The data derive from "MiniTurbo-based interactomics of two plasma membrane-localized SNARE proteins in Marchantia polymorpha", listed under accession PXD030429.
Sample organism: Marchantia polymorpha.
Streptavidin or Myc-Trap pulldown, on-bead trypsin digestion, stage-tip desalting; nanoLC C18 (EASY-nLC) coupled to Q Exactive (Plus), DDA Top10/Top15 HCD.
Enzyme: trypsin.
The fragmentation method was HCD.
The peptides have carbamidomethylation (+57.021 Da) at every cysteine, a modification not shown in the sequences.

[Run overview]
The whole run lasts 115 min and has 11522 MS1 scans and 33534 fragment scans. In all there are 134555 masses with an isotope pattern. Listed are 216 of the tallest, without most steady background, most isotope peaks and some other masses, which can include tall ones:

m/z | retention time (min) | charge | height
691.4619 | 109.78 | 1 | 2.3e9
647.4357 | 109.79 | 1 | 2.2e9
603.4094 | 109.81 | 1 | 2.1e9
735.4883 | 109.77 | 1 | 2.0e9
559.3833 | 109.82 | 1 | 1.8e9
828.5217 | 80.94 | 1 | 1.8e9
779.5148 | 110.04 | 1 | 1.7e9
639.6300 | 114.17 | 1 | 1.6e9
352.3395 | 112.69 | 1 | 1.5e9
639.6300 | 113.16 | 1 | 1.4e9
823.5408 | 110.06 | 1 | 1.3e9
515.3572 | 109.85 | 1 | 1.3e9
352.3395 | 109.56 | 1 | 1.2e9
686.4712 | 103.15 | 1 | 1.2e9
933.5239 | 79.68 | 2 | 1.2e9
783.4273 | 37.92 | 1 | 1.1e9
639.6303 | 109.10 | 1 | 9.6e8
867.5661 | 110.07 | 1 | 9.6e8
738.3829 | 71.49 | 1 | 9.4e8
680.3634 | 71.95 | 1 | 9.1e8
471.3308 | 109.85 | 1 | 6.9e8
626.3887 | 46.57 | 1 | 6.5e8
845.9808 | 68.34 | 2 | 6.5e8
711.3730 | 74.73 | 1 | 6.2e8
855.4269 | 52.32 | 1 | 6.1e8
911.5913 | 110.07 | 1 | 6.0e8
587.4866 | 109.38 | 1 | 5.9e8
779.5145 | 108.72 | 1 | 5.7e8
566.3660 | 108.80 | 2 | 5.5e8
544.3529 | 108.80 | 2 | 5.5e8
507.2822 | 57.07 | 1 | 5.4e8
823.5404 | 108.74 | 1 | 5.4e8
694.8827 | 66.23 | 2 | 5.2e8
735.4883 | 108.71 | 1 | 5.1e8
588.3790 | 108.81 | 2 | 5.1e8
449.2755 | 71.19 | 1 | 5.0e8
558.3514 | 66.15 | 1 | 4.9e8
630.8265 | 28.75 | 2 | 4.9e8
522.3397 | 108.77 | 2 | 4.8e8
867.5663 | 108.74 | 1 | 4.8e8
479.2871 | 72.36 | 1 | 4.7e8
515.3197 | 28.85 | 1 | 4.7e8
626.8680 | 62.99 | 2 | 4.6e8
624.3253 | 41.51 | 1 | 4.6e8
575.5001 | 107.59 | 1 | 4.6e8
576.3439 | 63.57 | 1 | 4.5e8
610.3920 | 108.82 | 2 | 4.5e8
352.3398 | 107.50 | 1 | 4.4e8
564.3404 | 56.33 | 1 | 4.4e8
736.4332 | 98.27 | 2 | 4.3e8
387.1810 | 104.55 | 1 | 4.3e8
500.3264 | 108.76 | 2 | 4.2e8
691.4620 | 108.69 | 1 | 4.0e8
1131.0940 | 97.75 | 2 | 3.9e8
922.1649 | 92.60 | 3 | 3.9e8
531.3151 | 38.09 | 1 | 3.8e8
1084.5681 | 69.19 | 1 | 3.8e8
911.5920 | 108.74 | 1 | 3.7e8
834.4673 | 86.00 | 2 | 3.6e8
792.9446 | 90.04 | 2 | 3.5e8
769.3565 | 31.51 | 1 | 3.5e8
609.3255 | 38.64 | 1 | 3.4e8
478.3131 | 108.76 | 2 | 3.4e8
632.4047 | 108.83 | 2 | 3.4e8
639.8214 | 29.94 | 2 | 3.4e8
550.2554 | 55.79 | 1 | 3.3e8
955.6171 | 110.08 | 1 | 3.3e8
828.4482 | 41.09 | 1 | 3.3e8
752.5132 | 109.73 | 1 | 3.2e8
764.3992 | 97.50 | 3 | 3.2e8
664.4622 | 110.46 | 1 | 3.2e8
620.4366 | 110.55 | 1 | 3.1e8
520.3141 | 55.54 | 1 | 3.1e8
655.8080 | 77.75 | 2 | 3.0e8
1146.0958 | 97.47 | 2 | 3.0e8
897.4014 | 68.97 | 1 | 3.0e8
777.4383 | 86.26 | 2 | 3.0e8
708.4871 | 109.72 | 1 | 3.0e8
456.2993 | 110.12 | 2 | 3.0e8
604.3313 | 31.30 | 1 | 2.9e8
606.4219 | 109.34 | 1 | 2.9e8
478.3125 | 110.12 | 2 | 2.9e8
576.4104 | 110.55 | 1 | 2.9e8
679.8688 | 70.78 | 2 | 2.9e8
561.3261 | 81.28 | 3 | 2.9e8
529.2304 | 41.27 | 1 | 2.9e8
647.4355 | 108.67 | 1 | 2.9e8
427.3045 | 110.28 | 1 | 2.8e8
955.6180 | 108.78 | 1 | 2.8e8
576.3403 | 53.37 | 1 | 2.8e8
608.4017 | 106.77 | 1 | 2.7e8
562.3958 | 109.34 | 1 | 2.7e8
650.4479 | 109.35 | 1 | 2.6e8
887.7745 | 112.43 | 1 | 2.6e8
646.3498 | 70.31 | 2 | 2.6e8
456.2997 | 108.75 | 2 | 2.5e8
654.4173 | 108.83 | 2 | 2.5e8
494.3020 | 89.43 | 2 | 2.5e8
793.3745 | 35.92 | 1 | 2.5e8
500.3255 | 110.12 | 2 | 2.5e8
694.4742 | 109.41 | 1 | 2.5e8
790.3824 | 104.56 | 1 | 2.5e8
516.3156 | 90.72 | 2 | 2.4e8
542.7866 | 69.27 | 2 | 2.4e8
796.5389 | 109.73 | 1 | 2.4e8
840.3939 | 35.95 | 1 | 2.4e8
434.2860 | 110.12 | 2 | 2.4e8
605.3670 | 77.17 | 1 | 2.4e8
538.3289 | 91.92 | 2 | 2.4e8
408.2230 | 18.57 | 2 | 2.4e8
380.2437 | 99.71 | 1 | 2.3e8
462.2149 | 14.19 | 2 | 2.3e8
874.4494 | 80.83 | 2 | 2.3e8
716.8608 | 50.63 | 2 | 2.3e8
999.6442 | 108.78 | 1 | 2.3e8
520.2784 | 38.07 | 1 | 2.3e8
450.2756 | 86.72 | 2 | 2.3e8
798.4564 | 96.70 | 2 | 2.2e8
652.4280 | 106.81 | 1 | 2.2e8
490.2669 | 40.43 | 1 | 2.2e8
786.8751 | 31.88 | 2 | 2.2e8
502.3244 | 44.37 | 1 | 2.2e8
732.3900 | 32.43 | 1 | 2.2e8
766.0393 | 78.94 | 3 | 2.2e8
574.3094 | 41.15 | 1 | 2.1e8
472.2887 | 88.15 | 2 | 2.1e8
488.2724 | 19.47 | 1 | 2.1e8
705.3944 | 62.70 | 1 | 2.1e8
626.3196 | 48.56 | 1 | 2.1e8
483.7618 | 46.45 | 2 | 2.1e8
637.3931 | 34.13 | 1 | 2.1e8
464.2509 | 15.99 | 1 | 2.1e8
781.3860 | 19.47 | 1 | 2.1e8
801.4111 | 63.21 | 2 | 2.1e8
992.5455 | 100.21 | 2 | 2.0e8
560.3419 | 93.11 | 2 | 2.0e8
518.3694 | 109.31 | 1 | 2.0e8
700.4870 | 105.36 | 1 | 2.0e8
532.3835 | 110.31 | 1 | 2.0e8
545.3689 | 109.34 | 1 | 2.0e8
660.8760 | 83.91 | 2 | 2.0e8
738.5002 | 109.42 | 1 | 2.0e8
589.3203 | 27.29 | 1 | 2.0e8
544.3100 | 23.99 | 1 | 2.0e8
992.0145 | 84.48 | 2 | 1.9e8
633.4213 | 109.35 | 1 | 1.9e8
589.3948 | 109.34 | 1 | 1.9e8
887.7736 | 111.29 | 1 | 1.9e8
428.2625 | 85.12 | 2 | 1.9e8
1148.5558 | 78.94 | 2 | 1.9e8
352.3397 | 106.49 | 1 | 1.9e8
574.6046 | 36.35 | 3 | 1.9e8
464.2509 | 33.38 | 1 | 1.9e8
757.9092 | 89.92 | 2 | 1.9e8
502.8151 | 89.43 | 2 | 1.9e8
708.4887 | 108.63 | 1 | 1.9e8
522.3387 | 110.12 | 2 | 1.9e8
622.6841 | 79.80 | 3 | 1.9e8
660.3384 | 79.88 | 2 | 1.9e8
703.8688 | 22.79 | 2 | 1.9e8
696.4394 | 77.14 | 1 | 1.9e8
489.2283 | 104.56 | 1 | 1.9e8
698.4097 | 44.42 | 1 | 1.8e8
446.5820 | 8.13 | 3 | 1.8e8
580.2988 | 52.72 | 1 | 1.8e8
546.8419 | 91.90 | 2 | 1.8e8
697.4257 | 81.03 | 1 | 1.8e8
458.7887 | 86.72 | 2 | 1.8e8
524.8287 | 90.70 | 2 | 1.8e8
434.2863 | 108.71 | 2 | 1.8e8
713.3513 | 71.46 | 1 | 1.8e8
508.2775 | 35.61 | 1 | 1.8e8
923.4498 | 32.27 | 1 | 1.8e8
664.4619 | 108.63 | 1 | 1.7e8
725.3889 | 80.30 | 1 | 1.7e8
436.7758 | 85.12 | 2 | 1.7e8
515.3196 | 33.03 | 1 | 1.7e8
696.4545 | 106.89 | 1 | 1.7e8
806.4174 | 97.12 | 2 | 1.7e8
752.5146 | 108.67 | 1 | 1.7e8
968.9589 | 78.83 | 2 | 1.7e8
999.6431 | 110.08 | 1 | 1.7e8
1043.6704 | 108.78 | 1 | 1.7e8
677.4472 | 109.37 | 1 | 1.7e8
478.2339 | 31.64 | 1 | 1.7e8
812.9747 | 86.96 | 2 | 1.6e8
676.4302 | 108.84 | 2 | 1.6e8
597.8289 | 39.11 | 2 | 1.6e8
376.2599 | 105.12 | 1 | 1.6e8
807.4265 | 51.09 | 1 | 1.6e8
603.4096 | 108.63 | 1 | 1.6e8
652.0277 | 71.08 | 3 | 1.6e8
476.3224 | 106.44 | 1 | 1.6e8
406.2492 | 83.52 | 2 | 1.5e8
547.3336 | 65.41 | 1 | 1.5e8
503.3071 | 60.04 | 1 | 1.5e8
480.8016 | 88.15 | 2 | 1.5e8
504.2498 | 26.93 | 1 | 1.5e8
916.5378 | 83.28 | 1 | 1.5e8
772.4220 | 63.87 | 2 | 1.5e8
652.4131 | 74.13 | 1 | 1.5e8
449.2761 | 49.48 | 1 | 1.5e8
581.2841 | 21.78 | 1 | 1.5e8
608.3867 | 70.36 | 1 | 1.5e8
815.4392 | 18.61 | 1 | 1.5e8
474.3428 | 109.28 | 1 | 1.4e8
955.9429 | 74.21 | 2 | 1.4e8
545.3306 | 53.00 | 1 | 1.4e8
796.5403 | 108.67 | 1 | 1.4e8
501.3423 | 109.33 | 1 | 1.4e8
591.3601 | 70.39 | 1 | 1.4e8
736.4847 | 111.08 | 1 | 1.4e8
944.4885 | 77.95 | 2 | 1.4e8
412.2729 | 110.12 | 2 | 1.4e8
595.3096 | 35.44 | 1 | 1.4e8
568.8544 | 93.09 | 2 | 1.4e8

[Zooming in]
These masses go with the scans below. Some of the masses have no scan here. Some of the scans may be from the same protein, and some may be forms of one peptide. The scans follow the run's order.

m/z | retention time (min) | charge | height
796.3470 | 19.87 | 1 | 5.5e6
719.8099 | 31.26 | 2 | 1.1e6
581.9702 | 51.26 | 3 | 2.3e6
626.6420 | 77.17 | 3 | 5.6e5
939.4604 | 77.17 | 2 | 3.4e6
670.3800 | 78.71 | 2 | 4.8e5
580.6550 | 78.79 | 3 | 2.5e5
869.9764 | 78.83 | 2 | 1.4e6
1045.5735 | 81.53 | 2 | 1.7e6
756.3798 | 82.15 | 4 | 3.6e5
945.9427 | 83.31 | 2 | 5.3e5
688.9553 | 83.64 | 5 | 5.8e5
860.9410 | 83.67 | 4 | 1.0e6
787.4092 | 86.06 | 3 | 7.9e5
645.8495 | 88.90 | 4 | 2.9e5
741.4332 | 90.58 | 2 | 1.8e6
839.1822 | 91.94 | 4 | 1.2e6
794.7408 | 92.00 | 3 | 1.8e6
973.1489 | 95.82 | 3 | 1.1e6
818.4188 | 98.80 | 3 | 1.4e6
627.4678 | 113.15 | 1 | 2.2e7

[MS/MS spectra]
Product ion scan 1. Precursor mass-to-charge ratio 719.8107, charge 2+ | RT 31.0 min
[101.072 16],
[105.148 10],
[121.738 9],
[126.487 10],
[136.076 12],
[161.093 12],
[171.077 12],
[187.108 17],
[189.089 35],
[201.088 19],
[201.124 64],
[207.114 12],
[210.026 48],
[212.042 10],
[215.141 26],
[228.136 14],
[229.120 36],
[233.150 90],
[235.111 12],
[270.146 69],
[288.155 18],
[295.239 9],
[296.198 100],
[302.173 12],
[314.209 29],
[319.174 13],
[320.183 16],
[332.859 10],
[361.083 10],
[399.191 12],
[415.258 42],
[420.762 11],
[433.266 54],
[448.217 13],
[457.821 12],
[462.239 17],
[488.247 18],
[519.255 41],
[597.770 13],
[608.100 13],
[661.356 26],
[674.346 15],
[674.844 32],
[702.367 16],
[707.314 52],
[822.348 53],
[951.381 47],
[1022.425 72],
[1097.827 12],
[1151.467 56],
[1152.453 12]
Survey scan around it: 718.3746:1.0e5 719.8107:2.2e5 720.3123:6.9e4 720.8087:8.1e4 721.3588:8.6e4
ID: TSVEAEDGMAESGR
ID confidence: near certain, 99%
Source protein: Deoxynucleoside kinase domain-containing protein (AXG93_4762s1050, A0A176W368)
Assigned peaks: 319.174 is y3, 448.217 is y4, 519.255 is y5, 707.314 is y7, 822.348 is y8, 951.381 is y9, 1022.425 is y10, 1151.467 is y11, 189.089 is b2, 288.155 is b3, 171.077 is b2-H2O, 270.146 is b3-H2O, 399.191 is b4-H2O, 161.093 is a2

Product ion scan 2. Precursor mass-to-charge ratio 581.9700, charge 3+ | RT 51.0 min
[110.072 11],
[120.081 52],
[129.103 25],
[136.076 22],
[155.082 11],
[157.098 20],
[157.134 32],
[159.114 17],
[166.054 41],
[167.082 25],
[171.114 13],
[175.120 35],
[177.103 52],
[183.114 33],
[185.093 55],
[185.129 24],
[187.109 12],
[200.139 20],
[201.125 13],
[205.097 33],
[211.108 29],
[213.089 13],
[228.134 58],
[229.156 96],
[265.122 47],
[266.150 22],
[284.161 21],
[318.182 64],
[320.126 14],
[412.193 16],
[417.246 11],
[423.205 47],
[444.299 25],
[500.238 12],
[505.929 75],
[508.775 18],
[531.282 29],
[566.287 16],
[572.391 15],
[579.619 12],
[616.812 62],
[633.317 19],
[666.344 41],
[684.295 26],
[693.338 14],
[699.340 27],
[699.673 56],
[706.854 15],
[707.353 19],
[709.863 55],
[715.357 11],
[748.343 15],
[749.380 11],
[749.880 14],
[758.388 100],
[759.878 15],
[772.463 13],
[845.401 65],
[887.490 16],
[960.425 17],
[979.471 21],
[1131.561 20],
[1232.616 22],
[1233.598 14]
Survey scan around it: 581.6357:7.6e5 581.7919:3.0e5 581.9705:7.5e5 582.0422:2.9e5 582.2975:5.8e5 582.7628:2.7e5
ID: INPSVTDEDAEKGLVR as its M+1 isotope
ID confidence: near certain, 99%
Source protein: GS catalytic domain-containing protein (Mp_5g24520, A0AAF6BLV0)
Assigned peaks: 175.120 is y1, 444.299 is y4, 572.391 is y5, 772.463 is y7, 887.490 is y8, 508.775 is y9++, 1131.561 is y10, 566.287 is y10++, 1232.616 is y11, 616.812 is y11++, 666.344 is y12++, 709.863 is y13++, 758.388 is y14++, 505.929 is y14+++, 228.134 is b2, 749.380 is y14-H2O++, 749.880 is y14-NH3++, 211.108 is b2-NH3, 200.139 is a2, 266.150 is int(PSV-H2O), 284.161 is int(PSV), 500.238 is int(PSVTD)

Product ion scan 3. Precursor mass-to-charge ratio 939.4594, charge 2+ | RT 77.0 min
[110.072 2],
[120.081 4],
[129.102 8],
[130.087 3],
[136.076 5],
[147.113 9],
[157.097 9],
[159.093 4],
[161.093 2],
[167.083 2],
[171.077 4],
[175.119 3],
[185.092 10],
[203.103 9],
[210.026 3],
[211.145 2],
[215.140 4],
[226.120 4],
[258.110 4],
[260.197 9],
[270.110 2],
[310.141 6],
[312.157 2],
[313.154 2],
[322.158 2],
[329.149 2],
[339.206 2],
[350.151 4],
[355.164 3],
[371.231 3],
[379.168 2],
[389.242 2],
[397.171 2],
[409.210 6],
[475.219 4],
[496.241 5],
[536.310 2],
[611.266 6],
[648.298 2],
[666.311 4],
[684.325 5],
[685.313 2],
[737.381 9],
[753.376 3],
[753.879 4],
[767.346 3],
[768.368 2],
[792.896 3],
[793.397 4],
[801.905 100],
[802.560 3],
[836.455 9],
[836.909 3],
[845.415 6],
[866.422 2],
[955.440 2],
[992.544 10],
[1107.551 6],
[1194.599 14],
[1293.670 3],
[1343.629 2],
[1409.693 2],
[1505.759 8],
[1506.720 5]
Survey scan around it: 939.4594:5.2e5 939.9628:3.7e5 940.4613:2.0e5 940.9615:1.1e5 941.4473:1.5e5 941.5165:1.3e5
ID: TSSPPDVSDGVVSNFELK
ID confidence: near certain, 99%
Source protein: GS catalytic domain-containing protein (Mp_5g24520, A0AAF6BLV0)
Assigned peaks: 147.113 is y1, 260.197 is y2, 389.242 is y3, 536.310 is y4, 737.381 is y6, 836.455 is y7, 992.544 is y9, 1107.551 is y10, 1194.599 is y11, 1293.670 is y12, 1505.759 is y14, 753.376 is y14++, 801.905 is y15++, 845.415 is y16++, 684.325 is b7, 129.102 is y1-H2O, 130.087 is y1-NH3, 371.231 is y3-H2O, 792.896 is y15-H2O++, 793.397 is y15-NH3++, 836.909 is y16-NH3++, 171.077 is b2-H2O, 258.110 is b3-H2O, 355.164 is b4-H2O, 666.311 is b7-H2O, 161.093 is a2, 157.097 is int(GV), 167.083 is int(SP-H2O), 185.092 is int(SP), 310.141 is int(PPD), 312.157 is int(PDV), 397.171 is int(SPPD), 409.210 is int(PPDV), 496.241 is int(PPDVS), 611.266 is int(PPDVSD), 120.081 is Imm-F, 753.879 is y14++ 13C

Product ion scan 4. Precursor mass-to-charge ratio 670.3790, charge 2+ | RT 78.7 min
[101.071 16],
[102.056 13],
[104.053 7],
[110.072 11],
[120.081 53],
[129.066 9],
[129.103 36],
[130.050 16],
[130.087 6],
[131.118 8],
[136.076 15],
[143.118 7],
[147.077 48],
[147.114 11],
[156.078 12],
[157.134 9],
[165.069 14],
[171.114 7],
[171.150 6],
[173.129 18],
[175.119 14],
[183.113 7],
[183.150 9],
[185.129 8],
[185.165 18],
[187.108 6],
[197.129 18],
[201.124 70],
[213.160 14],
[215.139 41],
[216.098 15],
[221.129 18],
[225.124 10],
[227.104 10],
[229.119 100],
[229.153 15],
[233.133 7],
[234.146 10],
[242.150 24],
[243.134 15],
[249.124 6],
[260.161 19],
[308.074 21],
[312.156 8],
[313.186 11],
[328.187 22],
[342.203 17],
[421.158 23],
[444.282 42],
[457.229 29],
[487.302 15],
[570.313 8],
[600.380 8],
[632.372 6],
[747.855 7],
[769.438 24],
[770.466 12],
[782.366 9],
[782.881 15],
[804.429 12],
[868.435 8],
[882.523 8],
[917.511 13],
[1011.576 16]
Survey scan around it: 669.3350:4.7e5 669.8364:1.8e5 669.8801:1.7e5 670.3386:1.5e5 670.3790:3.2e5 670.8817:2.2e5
ID: DLVEIVPEPISK as its M+1 isotope
ID confidence: near certain, 99%
Source protein: Deoxynucleoside kinase domain-containing protein (AXG93_4762s1050, A0A176W368)
Assigned peaks: 147.114 is y1, 234.146 is y2, 444.282 is y4, 769.438 is y7, 882.523 is y8, 1011.576 is y9, 229.119 is b2, 328.187 is b3, 457.229 is b4, 570.313 is b5, 129.103 is y1-H2O, 130.087 is y1-NH3, 201.124 is a2, 342.203 is int(LVE), 102.056 is Imm-E

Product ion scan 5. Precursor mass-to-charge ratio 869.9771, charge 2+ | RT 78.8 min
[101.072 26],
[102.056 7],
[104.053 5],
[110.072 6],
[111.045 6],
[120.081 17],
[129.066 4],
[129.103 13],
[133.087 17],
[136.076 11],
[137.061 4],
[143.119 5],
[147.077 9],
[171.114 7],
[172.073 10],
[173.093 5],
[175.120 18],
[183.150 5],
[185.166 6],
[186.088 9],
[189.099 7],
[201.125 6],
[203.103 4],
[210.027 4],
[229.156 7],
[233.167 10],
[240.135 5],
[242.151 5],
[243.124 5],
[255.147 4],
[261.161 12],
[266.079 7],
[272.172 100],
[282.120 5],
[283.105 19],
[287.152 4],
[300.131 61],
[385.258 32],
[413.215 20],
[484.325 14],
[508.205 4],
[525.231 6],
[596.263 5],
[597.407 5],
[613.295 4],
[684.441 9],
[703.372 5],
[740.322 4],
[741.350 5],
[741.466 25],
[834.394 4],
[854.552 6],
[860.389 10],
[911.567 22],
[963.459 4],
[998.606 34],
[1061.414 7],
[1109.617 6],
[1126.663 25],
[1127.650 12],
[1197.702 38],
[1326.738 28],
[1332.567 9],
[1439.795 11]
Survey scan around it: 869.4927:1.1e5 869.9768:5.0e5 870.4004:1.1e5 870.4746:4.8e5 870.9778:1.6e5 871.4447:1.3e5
ID: NGQLEAQSGLGSIVLPR
ID confidence: near certain, 99%
Source protein: Deoxynucleoside kinase domain-containing protein (AXG93_4762s1050, A0A176W368)
Assigned peaks: 175.120 is y1, 272.172 is y2, 385.258 is y3, 484.325 is y4, 597.407 is y5, 684.441 is y6, 741.466 is y7, 854.552 is y8, 911.567 is y9, 998.606 is y10, 1126.663 is y11, 1197.702 is y12, 1326.738 is y13, 172.073 is b2, 300.131 is b3, 413.215 is b4, 613.295 is b6, 741.350 is b7, 255.147 is y2-NH3, 1109.617 is y11-NH3, 282.120 is b3-H2O, 283.105 is b3-NH3, 525.231 is b5-NH3, 596.263 is b6-NH3, 143.119 is int(GL-CO), 171.114 is int(GL), 186.088 is int(GQ), 201.125 is int(SI), 242.151 is int(QL), 101.072 is Imm-Q, 102.056 is Imm-E

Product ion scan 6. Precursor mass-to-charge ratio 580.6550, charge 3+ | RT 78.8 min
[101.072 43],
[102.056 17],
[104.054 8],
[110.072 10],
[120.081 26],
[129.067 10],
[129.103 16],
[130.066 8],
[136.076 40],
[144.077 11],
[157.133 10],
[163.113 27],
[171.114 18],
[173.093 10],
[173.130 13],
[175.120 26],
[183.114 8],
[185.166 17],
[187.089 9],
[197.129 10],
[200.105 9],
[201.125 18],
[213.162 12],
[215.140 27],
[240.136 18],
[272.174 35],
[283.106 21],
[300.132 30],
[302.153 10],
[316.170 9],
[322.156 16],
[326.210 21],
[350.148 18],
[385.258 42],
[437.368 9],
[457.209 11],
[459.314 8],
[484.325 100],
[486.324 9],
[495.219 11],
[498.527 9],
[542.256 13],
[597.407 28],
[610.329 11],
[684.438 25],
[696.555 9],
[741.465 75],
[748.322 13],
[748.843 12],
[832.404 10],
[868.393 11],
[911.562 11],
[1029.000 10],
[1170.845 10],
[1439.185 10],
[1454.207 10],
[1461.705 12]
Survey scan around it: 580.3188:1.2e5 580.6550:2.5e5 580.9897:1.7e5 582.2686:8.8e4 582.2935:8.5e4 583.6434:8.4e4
ID: NGQLEAQSGLGSIVLPR as its M+1 isotope
ID confidence: near certain, 99%
Source protein: Deoxynucleoside kinase domain-containing protein (AXG93_4762s1050, A0A176W368)
Assigned peaks: 175.120 is y1, 272.174 is y2, 385.258 is y3, 484.325 is y4, 597.407 is y5, 684.438 is y6, 741.465 is y7, 911.562 is y9, 300.132 is b3, 542.256 is b5, 283.106 is b3-NH3, 868.393 is b9-NH3, 144.077 is a2, 171.114 is int(GL), 173.130 is int(SI-CO), 183.114 is int(SI-H2O), 185.166 is int(IV-CO), 200.105 is int(AQ), 201.125 is int(SI), 213.162 is int(IV), 101.072 is Imm-Q, 102.056 is Imm-E

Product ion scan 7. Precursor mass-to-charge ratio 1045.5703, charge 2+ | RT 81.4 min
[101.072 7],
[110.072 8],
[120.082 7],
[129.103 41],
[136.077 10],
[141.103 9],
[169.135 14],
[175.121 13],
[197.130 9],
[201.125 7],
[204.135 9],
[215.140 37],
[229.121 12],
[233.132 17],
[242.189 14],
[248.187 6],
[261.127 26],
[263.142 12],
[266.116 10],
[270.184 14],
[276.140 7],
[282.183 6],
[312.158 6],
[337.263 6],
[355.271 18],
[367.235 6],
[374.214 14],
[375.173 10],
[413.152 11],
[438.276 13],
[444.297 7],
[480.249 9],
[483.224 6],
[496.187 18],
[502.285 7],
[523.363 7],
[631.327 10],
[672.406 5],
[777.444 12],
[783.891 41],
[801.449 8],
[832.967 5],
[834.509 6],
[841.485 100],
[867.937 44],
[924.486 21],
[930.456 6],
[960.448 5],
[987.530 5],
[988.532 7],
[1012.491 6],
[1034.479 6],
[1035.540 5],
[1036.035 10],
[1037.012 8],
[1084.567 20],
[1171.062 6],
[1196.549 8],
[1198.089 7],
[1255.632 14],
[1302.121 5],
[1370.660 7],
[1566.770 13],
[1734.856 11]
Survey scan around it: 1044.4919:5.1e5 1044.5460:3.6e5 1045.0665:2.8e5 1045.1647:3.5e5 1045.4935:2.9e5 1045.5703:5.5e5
ID: LKLPAPVDGNPADEVEGVIR as its M+1 isotope
ID confidence: near certain, 99%
Source protein: GS catalytic domain-containing protein (Mp_5g24520, A0AAF6BLV0)
Assigned peaks: 175.121 is y1, 444.297 is y4, 672.406 is y6, 801.449 is y7, 987.530 is y9, 1084.567 is y10, 1255.632 is y12, 1370.660 is y13, 1566.770 is y15, 783.891 is y15++, 1734.856 is y17, 867.937 is y17++, 924.486 is y18++, 988.532 is y19++, 242.189 is b2, 355.271 is b3, 523.363 is b5, 834.509 is b8, 337.263 is b3-H2O, 270.184 is int(GVI), 282.183 is int(LPA), 312.158 is int(PVD), 480.249 is int(PAPVD), 483.224 is int(PVDGN)

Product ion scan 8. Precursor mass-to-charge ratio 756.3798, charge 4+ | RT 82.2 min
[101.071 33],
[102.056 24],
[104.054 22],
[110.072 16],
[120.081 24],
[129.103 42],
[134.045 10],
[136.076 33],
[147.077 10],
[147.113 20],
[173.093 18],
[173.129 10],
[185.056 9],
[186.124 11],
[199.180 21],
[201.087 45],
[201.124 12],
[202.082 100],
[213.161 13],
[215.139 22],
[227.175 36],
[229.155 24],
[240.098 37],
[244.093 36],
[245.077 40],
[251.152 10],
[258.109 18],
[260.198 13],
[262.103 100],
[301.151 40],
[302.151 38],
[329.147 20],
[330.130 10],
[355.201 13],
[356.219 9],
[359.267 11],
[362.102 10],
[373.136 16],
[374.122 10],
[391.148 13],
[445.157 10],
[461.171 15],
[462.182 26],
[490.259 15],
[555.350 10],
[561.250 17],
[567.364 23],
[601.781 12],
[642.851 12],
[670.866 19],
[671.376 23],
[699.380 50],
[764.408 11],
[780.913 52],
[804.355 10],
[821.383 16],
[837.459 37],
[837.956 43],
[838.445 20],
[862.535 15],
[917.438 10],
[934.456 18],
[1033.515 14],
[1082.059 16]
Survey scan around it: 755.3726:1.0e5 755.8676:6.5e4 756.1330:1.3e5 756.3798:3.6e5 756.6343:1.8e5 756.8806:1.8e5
ID: SNVVDDMVSSN(deam)SILYGPGEHPDHVIVIK
ID confidence: toss-up, 55%
Not ruled out: SNVVDDMVSSNSILYGPGEHPDHVIVIK as its M+1 isotope, long shot, 35%
The 1 Da shift has two readings: isotope or deamidation.
Source protein: inositol-3-phosphate synthase (Mp_4g22450, A0AAF6BCM7)
Assigned peaks for the leading candidate: 147.113 is y1, 260.198 is y2, 359.267 is y3, 670.866 is y12++, 699.380 is y13++, 780.913 is y14++, 837.459 is y15++, 1082.059 is y20++, 202.082 is b2, 301.151 is b3, 129.103 is y1-H2O, 185.056 is b2-NH3, 330.130 is int(VDD), 362.102 is int(DDM), 461.171 is int(VDDM), 102.056 is Imm-E, 104.054 is Imm-M, 110.072 is Imm-H, 136.076 is Imm-Y, 837.956 is y15++ 13C

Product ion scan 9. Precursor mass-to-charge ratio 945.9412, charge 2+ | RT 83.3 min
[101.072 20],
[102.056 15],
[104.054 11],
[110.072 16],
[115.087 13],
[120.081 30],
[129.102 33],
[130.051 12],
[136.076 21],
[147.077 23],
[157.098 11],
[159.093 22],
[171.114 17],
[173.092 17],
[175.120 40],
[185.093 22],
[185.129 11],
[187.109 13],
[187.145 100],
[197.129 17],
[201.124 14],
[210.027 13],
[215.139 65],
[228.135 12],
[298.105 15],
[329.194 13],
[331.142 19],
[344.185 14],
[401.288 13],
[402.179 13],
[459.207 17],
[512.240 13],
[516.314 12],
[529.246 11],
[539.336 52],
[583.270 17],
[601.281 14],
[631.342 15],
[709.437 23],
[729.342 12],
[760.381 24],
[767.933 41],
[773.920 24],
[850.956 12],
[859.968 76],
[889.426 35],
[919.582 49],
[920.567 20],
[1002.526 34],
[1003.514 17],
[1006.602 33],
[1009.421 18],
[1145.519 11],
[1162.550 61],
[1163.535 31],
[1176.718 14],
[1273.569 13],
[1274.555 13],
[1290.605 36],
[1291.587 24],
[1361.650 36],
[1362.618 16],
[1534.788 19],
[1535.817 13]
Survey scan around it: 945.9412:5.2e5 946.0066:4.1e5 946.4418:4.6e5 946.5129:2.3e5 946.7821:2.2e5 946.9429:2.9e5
ID: TLEDAAQCLEEDDLLR
ID confidence: near certain, 99%
Source protein: GS catalytic domain-containing protein (Mp_5g24520, A0AAF6BLV0)
Assigned peaks: 175.120 is y1, 401.288 is y3, 516.314 is y4, 631.342 is y5, 760.381 is y6, 889.426 is y7, 1002.526 is y8, 1162.550 is y9, 1290.605 is y10, 1361.650 is y11, 215.139 is b2, 344.185 is b3, 459.207 is b4, 601.281 is b6, 729.342 is b7, 1145.519 is y9-NH3, 1273.569 is y10-NH3, 197.129 is b2-H2O, 512.240 is b5-H2O, 583.270 is b6-H2O, 187.145 is a2, 402.179 is int(QCL), 101.072 is Imm-Q, 102.056 is Imm-E

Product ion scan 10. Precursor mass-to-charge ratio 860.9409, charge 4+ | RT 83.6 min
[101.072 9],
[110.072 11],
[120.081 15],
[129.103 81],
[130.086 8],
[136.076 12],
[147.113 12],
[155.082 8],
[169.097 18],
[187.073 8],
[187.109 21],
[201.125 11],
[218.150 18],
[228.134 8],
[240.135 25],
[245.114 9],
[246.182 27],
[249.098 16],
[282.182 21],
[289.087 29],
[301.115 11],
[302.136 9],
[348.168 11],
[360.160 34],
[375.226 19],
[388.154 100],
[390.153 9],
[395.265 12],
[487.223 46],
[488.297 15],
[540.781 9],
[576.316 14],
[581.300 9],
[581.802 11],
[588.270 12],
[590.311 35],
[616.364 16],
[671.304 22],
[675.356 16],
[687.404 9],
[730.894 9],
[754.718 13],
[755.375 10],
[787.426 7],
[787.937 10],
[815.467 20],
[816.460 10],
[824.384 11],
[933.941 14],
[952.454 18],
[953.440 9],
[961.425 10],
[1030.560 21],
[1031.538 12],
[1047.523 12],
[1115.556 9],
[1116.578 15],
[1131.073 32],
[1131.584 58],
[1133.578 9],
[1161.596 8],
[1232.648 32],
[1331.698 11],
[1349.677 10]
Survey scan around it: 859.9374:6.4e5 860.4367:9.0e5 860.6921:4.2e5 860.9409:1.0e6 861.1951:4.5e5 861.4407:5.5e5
ID: GENVHSSIQKVPALILDCEPSIDFSKDIEAK as its M+1 isotope
ID confidence: very likely, 90%
Source protein: Deoxynucleoside kinase domain-containing protein (AXG93_4762s1050, A0A176W368)
Assigned peaks: 147.113 is y1, 218.150 is y2, 1349.677 is y12, 675.356 is y12++, 933.941 is y16++, 1131.073 is y20++, 187.073 is b2, 301.115 is b3, 824.384 is b8, 952.454 is b9, 540.781 is b10++, 590.311 is b11++, 730.894 is b14++, 787.426 is b15++, 129.103 is y1-H2O, 130.086 is y1-NH3, 201.125 is y2-NH3, 1331.698 is y12-H2O, 1161.596 is b11-H2O, 581.300 is b11-H2O++, 581.802 is b11-NH3++, 282.182 is int(PAL), 395.265 is int(PALI), 101.072 is Imm-Q, 110.072 is Imm-H, 120.081 is Imm-F, 1131.584 is y20++ 13C

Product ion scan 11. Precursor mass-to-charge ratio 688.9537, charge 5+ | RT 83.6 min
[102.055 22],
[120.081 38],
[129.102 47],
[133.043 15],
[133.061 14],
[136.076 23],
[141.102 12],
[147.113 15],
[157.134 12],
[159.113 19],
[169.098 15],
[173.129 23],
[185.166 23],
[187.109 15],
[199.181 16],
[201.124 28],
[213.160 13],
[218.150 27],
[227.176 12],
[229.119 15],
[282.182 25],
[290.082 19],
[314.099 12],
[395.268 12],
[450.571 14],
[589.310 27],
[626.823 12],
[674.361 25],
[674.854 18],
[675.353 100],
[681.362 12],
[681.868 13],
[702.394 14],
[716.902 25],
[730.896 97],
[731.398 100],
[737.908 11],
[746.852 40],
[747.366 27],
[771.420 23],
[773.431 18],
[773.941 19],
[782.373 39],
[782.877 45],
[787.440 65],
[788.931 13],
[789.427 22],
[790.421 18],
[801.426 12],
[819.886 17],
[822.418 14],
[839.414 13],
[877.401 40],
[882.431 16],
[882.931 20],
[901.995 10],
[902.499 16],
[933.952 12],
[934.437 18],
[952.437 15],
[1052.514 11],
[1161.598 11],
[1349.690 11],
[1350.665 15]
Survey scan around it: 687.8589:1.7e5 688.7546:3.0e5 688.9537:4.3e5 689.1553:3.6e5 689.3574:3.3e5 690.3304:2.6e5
ID: GENVHSSIQKVPALILDCEPSIDFSKDIEAK as its M+1 isotope
ID confidence: very likely, 90%
Source protein: Deoxynucleoside kinase domain-containing protein (AXG93_4762s1050, A0A176W368)
Assigned peaks: 147.113 is y1, 218.150 is y2, 790.421 is y7, 1052.514 is y9, 626.823 is y11++, 1349.690 is y12, 675.353 is y12++, 450.571 is y12+++, 819.886 is y14++, 877.401 is y15++, 933.952 is y16++, 952.437 is b9, 674.361 is b13++, 730.896 is b14++, 787.440 is b15++, 129.102 is y1-H2O, 201.124 is y2-NH3, 934.437 is b9-H2O, 1161.598 is b11-H2O, 282.182 is int(PAL), 395.268 is int(PALI), 102.055 is Imm-E, 120.081 is Imm-F, 133.043 is Imm-C(cam), 731.398 is b14++ 13C

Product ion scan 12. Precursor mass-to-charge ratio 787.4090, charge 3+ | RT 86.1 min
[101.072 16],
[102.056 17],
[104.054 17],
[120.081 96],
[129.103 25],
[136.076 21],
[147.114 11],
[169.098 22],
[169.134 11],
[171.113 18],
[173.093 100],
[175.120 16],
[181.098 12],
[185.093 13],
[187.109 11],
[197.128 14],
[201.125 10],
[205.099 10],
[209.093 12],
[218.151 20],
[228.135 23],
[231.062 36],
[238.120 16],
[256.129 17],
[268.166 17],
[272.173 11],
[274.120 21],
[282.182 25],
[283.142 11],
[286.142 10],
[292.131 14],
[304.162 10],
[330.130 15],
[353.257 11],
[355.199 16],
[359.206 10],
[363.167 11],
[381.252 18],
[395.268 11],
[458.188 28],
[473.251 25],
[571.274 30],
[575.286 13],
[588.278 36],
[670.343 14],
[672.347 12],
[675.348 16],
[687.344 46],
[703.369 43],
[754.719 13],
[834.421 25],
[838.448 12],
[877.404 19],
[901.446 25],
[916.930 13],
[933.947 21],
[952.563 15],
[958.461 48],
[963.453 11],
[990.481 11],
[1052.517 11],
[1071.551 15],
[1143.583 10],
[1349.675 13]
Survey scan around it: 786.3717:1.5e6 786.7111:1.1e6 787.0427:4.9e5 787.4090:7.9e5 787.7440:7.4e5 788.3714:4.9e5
ID: VPALILDCEPSIDFSKDIEAK
ID confidence: very likely, 90%
Source protein: Deoxynucleoside kinase domain-containing protein (AXG93_4762s1050, A0A176W368)
Assigned peaks: 147.114 is y1, 218.151 is y2, 1052.517 is y9, 1349.675 is y12, 675.348 is y12++, 877.404 is y15++, 933.947 is y16++, 990.481 is y17++, 197.128 is b2, 268.166 is b3, 381.252 is b4, 129.103 is y1-H2O, 201.125 is y2-NH3, 169.134 is a2, 353.257 is a4, 282.182 is int(PAL), 395.268 is int(PALI), 102.056 is Imm-E, 120.081 is Imm-F

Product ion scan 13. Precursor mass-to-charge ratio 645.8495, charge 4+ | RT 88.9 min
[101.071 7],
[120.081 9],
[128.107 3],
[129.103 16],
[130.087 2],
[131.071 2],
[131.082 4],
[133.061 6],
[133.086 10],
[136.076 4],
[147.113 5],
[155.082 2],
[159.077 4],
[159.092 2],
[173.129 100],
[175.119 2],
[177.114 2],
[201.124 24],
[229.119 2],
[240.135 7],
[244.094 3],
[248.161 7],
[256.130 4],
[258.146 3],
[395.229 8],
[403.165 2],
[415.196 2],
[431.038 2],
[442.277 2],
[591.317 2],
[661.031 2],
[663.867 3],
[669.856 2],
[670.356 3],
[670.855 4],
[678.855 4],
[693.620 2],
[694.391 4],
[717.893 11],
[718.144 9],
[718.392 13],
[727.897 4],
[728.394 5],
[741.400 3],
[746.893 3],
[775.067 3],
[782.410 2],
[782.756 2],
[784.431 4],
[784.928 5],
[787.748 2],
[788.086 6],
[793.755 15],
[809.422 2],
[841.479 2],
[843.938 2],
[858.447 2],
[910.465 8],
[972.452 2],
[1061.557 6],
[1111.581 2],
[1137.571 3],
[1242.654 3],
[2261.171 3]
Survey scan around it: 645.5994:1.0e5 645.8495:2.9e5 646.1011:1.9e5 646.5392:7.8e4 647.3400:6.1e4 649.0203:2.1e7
ID: TVGTVEEIRLTDKNLTDWIFTK as its M+1 isotope
ID confidence: very likely, 90%
Source protein: GS catalytic domain-containing protein (Mp_5g24520, A0AAF6BLV0)
Assigned peaks: 147.113 is y1, 248.161 is y2, 395.229 is y3, 694.391 is y5, 809.422 is y6, 910.465 is y7, 741.400 is y12++, 1061.557 is y17++, 793.755 is y20+++, 201.124 is b2, 258.146 is b3, 129.103 is y1-H2O, 130.087 is y1-NH3, 240.135 is b3-H2O, 173.129 is a2, 131.082 is int(GT-CO), 159.077 is int(GT), 229.119 is int(VE), 403.165 is int(TDW), 415.196 is int(DWI), 120.081 is Imm-F, 159.092 is Imm-W

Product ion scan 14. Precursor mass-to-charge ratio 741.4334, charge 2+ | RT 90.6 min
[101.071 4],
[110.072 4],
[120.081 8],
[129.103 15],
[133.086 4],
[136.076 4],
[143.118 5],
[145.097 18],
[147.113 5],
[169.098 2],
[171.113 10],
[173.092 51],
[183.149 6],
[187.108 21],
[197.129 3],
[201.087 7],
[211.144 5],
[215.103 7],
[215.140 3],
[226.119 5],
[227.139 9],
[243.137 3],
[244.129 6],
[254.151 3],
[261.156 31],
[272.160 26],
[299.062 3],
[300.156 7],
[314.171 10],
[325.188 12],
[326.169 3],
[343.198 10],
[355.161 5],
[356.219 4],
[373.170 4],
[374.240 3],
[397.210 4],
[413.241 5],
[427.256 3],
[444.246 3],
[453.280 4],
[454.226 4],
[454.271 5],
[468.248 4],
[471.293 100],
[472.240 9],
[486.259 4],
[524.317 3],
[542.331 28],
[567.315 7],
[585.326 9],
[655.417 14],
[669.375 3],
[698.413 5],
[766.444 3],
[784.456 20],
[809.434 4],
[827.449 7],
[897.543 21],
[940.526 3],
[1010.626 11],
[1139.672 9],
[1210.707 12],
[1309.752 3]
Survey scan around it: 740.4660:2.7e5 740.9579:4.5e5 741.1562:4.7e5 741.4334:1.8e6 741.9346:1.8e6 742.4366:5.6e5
ID: TAVAELLELAPINK
ID confidence: near certain, 99%
Source protein: GS catalytic domain-containing protein (Mp_5g24520, A0AAF6BLV0)
Assigned peaks: 147.113 is y1, 261.156 is y2, 374.240 is y3, 471.293 is y4, 542.331 is y5, 655.417 is y6, 784.456 is y7, 897.543 is y8, 1010.626 is y9, 1139.672 is y10, 1210.707 is y11, 173.092 is b2, 272.160 is b3, 343.198 is b4, 472.240 is b5, 585.326 is b6, 698.413 is b7, 827.449 is b8, 129.103 is y1-H2O, 244.129 is y2-NH3, 453.280 is y4-H2O, 454.271 is y4-NH3, 766.444 is y7-H2O, 254.151 is b3-H2O, 325.188 is b4-H2O, 454.226 is b5-H2O, 567.315 is b6-H2O, 809.434 is b8-H2O, 145.097 is a2, 444.246 is a5, 143.118 is int(AV-CO), 169.098 is int(AP), 171.113 is int(AV), 183.149 is int(PI-CO), 201.087 is int(AE), 211.144 is int(PI), 300.156 is int(VAE), 314.171 is int(AEL), 356.219 is int(ELL), 413.241 is int(VAEL), 427.256 is int(AELL)

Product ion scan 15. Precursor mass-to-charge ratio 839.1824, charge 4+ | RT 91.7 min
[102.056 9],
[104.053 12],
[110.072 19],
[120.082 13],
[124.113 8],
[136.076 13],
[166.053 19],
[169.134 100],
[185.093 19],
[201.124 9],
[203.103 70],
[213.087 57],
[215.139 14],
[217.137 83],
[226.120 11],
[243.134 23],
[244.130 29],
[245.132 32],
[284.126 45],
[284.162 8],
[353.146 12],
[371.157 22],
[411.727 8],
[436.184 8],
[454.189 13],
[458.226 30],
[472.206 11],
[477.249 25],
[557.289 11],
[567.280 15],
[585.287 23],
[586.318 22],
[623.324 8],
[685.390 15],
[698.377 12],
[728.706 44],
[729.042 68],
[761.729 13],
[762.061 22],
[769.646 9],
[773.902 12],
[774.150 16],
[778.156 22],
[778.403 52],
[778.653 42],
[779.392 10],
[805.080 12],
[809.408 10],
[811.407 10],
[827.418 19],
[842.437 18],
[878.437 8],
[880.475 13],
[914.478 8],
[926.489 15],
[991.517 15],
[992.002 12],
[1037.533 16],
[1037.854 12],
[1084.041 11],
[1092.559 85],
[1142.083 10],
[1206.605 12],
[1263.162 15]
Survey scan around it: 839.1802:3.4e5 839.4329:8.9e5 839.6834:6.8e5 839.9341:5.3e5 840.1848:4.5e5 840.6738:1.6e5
ID: LMPDASTLLEVPQWNHGLVLADMHVKPGTPS
ID confidence: very likely, 90%
Source protein: GS catalytic domain-containing protein (Mp_5g24520, A0AAF6BLV0)
Assigned peaks: 203.103 is y2, 458.226 is y5, 586.318 is y6, 685.390 is y7, 411.727 is y8++, 477.249 is y9++, 1092.559 is y20++, 728.706 is y20+++, 1142.083 is y21++, 761.729 is y21+++, 1206.605 is y22++, 1263.162 is y23++, 842.437 is y23+++, 778.156 is y29++++, 245.132 is b2, 185.093 is y2-H2O, 1084.041 is y20-NH3++, 811.407 is b8-H2O, 217.137 is a2, 284.126 is int(PDA), 371.157 is int(PDAS), 472.206 is int(PDAST), 585.287 is int(PDASTL), 102.056 is Imm-E, 104.053 is Imm-M, 110.072 is Imm-H, 729.042 is y20+++ 13C, 762.061 is y21+++ 13C, 778.403 is y29++++ 13C, 778.653 is y29++++ 13C2

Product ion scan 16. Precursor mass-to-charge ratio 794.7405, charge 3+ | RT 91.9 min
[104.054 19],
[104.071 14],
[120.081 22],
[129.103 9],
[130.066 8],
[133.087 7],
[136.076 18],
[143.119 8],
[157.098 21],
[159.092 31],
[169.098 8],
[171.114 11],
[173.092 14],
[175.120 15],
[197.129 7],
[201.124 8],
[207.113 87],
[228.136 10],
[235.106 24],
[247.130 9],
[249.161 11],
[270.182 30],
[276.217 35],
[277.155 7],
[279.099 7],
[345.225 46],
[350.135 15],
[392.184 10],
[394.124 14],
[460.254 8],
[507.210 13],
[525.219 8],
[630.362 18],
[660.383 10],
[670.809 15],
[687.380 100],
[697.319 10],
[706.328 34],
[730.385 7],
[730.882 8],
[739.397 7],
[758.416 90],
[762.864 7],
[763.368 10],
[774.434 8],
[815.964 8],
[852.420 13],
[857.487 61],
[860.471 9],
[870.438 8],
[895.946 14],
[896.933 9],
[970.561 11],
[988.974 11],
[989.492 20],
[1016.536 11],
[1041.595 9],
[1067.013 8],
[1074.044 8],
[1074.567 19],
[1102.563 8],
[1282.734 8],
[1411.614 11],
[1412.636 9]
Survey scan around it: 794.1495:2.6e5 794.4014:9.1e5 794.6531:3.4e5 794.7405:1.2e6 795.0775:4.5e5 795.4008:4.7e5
ID: SFDGCANPHLGLAAIVAGGLDGLR as its M+1 isotope
ID confidence: near certain, 99%
Source protein: GS catalytic domain-containing protein (Mp_5g24520, A0AAF6BLV0)
Assigned peaks: 175.120 is y1, 345.225 is y3, 460.254 is y4, 630.362 is y6, 687.380 is y7, 758.416 is y8, 857.487 is y9, 970.561 is y10, 1041.595 is y11, 1282.734 is y14, 1016.536 is y21++, 1074.044 is y22++, 235.106 is b2, 350.135 is b3, 670.809 is b13++, 1411.614 is b14, 706.328 is b14++, 762.864 is b15++, 697.319 is b14-H2O++, 895.946 is b19-H2O++, 207.113 is a2, 143.119 is int(LG-CO), 171.114 is int(LG), 228.136 is int(VAG), 120.081 is Imm-F, 763.368 is b15++ 13C

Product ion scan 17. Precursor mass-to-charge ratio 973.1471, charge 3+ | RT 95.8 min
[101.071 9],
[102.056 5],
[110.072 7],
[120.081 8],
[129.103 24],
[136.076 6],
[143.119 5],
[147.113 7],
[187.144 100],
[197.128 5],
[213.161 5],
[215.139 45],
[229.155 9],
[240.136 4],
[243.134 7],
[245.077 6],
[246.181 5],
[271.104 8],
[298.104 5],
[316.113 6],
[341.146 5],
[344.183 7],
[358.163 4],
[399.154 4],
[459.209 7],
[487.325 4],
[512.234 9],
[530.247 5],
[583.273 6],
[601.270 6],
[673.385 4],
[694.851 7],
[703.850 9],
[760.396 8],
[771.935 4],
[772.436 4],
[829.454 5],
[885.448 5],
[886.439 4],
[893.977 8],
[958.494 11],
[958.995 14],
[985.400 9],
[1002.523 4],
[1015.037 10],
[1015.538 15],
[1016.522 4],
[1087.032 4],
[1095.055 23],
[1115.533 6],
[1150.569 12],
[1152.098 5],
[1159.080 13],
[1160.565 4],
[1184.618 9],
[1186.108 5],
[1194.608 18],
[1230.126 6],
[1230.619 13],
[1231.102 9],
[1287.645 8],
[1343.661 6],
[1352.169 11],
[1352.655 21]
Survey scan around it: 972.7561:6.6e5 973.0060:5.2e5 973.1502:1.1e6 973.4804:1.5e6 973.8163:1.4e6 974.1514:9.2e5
Relative to scan 9, this peptide measures about 1026.55 Da heavier. Recurring here: that scan's b2, b3 and b4.
ID: TLEDAAQCLEEDDLLRQLMGEQLVK
ID confidence: near certain, 99%
Source protein: GS catalytic domain-containing protein (Mp_5g24520, A0AAF6BLV0)
Assigned peaks: 147.113 is y1, 246.181 is y2, 487.325 is y4, 673.385 is y6, 771.935 is y13++, 829.454 is y14++, 893.977 is y15++, 958.494 is y16++, 1015.037 is y17++, 1095.055 is y18++, 1159.080 is y19++, 1194.608 is y20++, 1230.126 is y21++, 1287.645 is y22++, 1352.169 is y23++, 215.139 is b2, 344.183 is b3, 459.209 is b4, 530.247 is b5, 129.103 is y1-H2O, 229.155 is y2-NH3, 1150.569 is y19-NH3++, 197.128 is b2-H2O, 512.234 is b5-H2O, 583.273 is b6-H2O, 187.144 is a2, 213.161 is int(LV), 243.134 is int(LE), 245.077 is int(ED), 298.104 is int(EDA-H2O), 316.113 is int(EDA), 358.163 is int(LED), 101.071 is Imm-Q, 102.056 is Imm-E, 772.436 is y13++ 13C, 958.995 is y16++ 13C, 1015.538 is y17++ 13C, 1230.619 is y21++ 13C

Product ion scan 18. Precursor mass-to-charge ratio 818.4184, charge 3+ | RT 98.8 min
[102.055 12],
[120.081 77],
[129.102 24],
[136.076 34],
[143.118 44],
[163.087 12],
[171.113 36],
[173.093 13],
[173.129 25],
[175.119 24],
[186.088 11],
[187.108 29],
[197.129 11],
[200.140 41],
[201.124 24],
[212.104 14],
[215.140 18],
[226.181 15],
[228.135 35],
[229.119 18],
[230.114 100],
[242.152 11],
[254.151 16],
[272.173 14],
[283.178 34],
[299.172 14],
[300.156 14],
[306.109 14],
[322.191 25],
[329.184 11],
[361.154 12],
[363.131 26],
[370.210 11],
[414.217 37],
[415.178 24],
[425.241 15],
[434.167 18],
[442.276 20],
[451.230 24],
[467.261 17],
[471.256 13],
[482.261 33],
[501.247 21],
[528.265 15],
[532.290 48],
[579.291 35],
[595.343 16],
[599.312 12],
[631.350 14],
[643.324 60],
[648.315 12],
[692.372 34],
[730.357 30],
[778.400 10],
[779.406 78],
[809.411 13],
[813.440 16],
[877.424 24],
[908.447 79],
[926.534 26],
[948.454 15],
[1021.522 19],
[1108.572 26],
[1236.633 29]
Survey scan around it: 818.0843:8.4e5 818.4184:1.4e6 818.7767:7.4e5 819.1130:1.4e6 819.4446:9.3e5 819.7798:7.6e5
ID: GLEDIANLYNLGASLESIQEFR as its M+1 isotope
ID confidence: near certain, 98%
Source protein: GS catalytic domain-containing protein (Mp_5g24520, A0AAF6BLV0)
Assigned peaks: 175.119 is y1, 322.191 is y2, 451.230 is y3, 579.291 is y4, 692.372 is y5, 779.406 is y6, 908.447 is y7, 1021.522 is y8, 1108.572 is y9, 1236.633 is y11, 171.113 is b2, 300.156 is b3, 415.178 is b4, 528.265 is b5, 599.312 is b6, 809.411 is b8-NH3, 143.118 is a2, 242.152 is int(LGA), 299.172 is int(IAN), 329.184 is int(SIQ), 102.055 is Imm-E, 120.081 is Imm-F, 136.076 is Imm-Y

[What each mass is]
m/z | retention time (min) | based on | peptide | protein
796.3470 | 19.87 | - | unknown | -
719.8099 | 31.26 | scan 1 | TSVEAEDGMAESGR | Deoxynucleoside kinase domain-containing protein (A0A176W368)
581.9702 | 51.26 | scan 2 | INPSVTDEDAEKGLVR as its M+1 isotope | GS catalytic domain-containing protein (A0AAF6BLV0)
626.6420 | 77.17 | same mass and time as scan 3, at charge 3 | TSSPPDVSDGVVSNFELK | GS catalytic domain-containing protein (A0AAF6BLV0)
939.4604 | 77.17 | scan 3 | TSSPPDVSDGVVSNFELK | GS catalytic domain-containing protein (A0AAF6BLV0)
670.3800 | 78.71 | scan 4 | DLVEIVPEPISK as its M+1 isotope | Deoxynucleoside kinase domain-containing protein (A0A176W368)
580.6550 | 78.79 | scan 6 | NGQLEAQSGLGSIVLPR as its M+1 isotope | Deoxynucleoside kinase domain-containing protein (A0A176W368)
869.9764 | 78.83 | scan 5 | NGQLEAQSGLGSIVLPR | Deoxynucleoside kinase domain-containing protein (A0A176W368)
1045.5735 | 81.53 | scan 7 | LKLPAPVDGNPADEVEGVIR as its M+1 isotope | GS catalytic domain-containing protein (A0AAF6BLV0)
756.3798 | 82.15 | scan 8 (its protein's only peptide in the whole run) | SNVVDDMVSSN(deam)SILYGPGEHPDHVIVIK (uncertain) | inositol-3-phosphate synthase (A0AAF6BCM7) (rests on one peptide)
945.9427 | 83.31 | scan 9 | TLEDAAQCLEEDDLLR | GS catalytic domain-containing protein (A0AAF6BLV0)
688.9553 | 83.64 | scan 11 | GENVHSSIQKVPALILDCEPSIDFSKDIEAK as its M+1 isotope | Deoxynucleoside kinase domain-containing protein (A0A176W368)
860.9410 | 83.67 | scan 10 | GENVHSSIQKVPALILDCEPSIDFSKDIEAK as its M+1 isotope | Deoxynucleoside kinase domain-containing protein (A0A176W368)
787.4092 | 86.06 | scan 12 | VPALILDCEPSIDFSKDIEAK | Deoxynucleoside kinase domain-containing protein (A0A176W368)
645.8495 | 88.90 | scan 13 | TVGTVEEIRLTDKNLTDWIFTK as its M+1 isotope | GS catalytic domain-containing protein (A0AAF6BLV0)
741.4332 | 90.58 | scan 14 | TAVAELLELAPINK | GS catalytic domain-containing protein (A0AAF6BLV0)
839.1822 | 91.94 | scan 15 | LMPDASTLLEVPQWNHGLVLADMHVKPGTPS | GS catalytic domain-containing protein (A0AAF6BLV0)
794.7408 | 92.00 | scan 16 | SFDGCANPHLGLAAIVAGGLDGLR as its M+1 isotope | GS catalytic domain-containing protein (A0AAF6BLV0)
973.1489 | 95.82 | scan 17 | TLEDAAQCLEEDDLLRQLMGEQLVK | GS catalytic domain-containing protein (A0AAF6BLV0)
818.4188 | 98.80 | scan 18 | GLEDIANLYNLGASLESIQEFR as its M+1 isotope | GS catalytic domain-containing protein (A0AAF6BLV0)
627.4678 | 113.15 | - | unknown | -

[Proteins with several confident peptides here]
- Scans 1, 4, 5, 6, 10, 11 and 12: 5 peptides of Deoxynucleoside kinase domain-containing protein (AXG93_4762s1050, A0A176W368). These scans cover residues 360-373, 407-418, 595-625 and 644-660 of its 691 residues.
- Scans 2, 3, 7, 9, 13, 14, 15, 16, 17 and 18: 10 peptides of GS catalytic domain-containing protein (Mp_5g24520, A0AAF6BLV0). These scans cover residues 69-90, 195-232, 320-333, 494-524, 746-787, 790-809 and 814-838 of its 863 residues.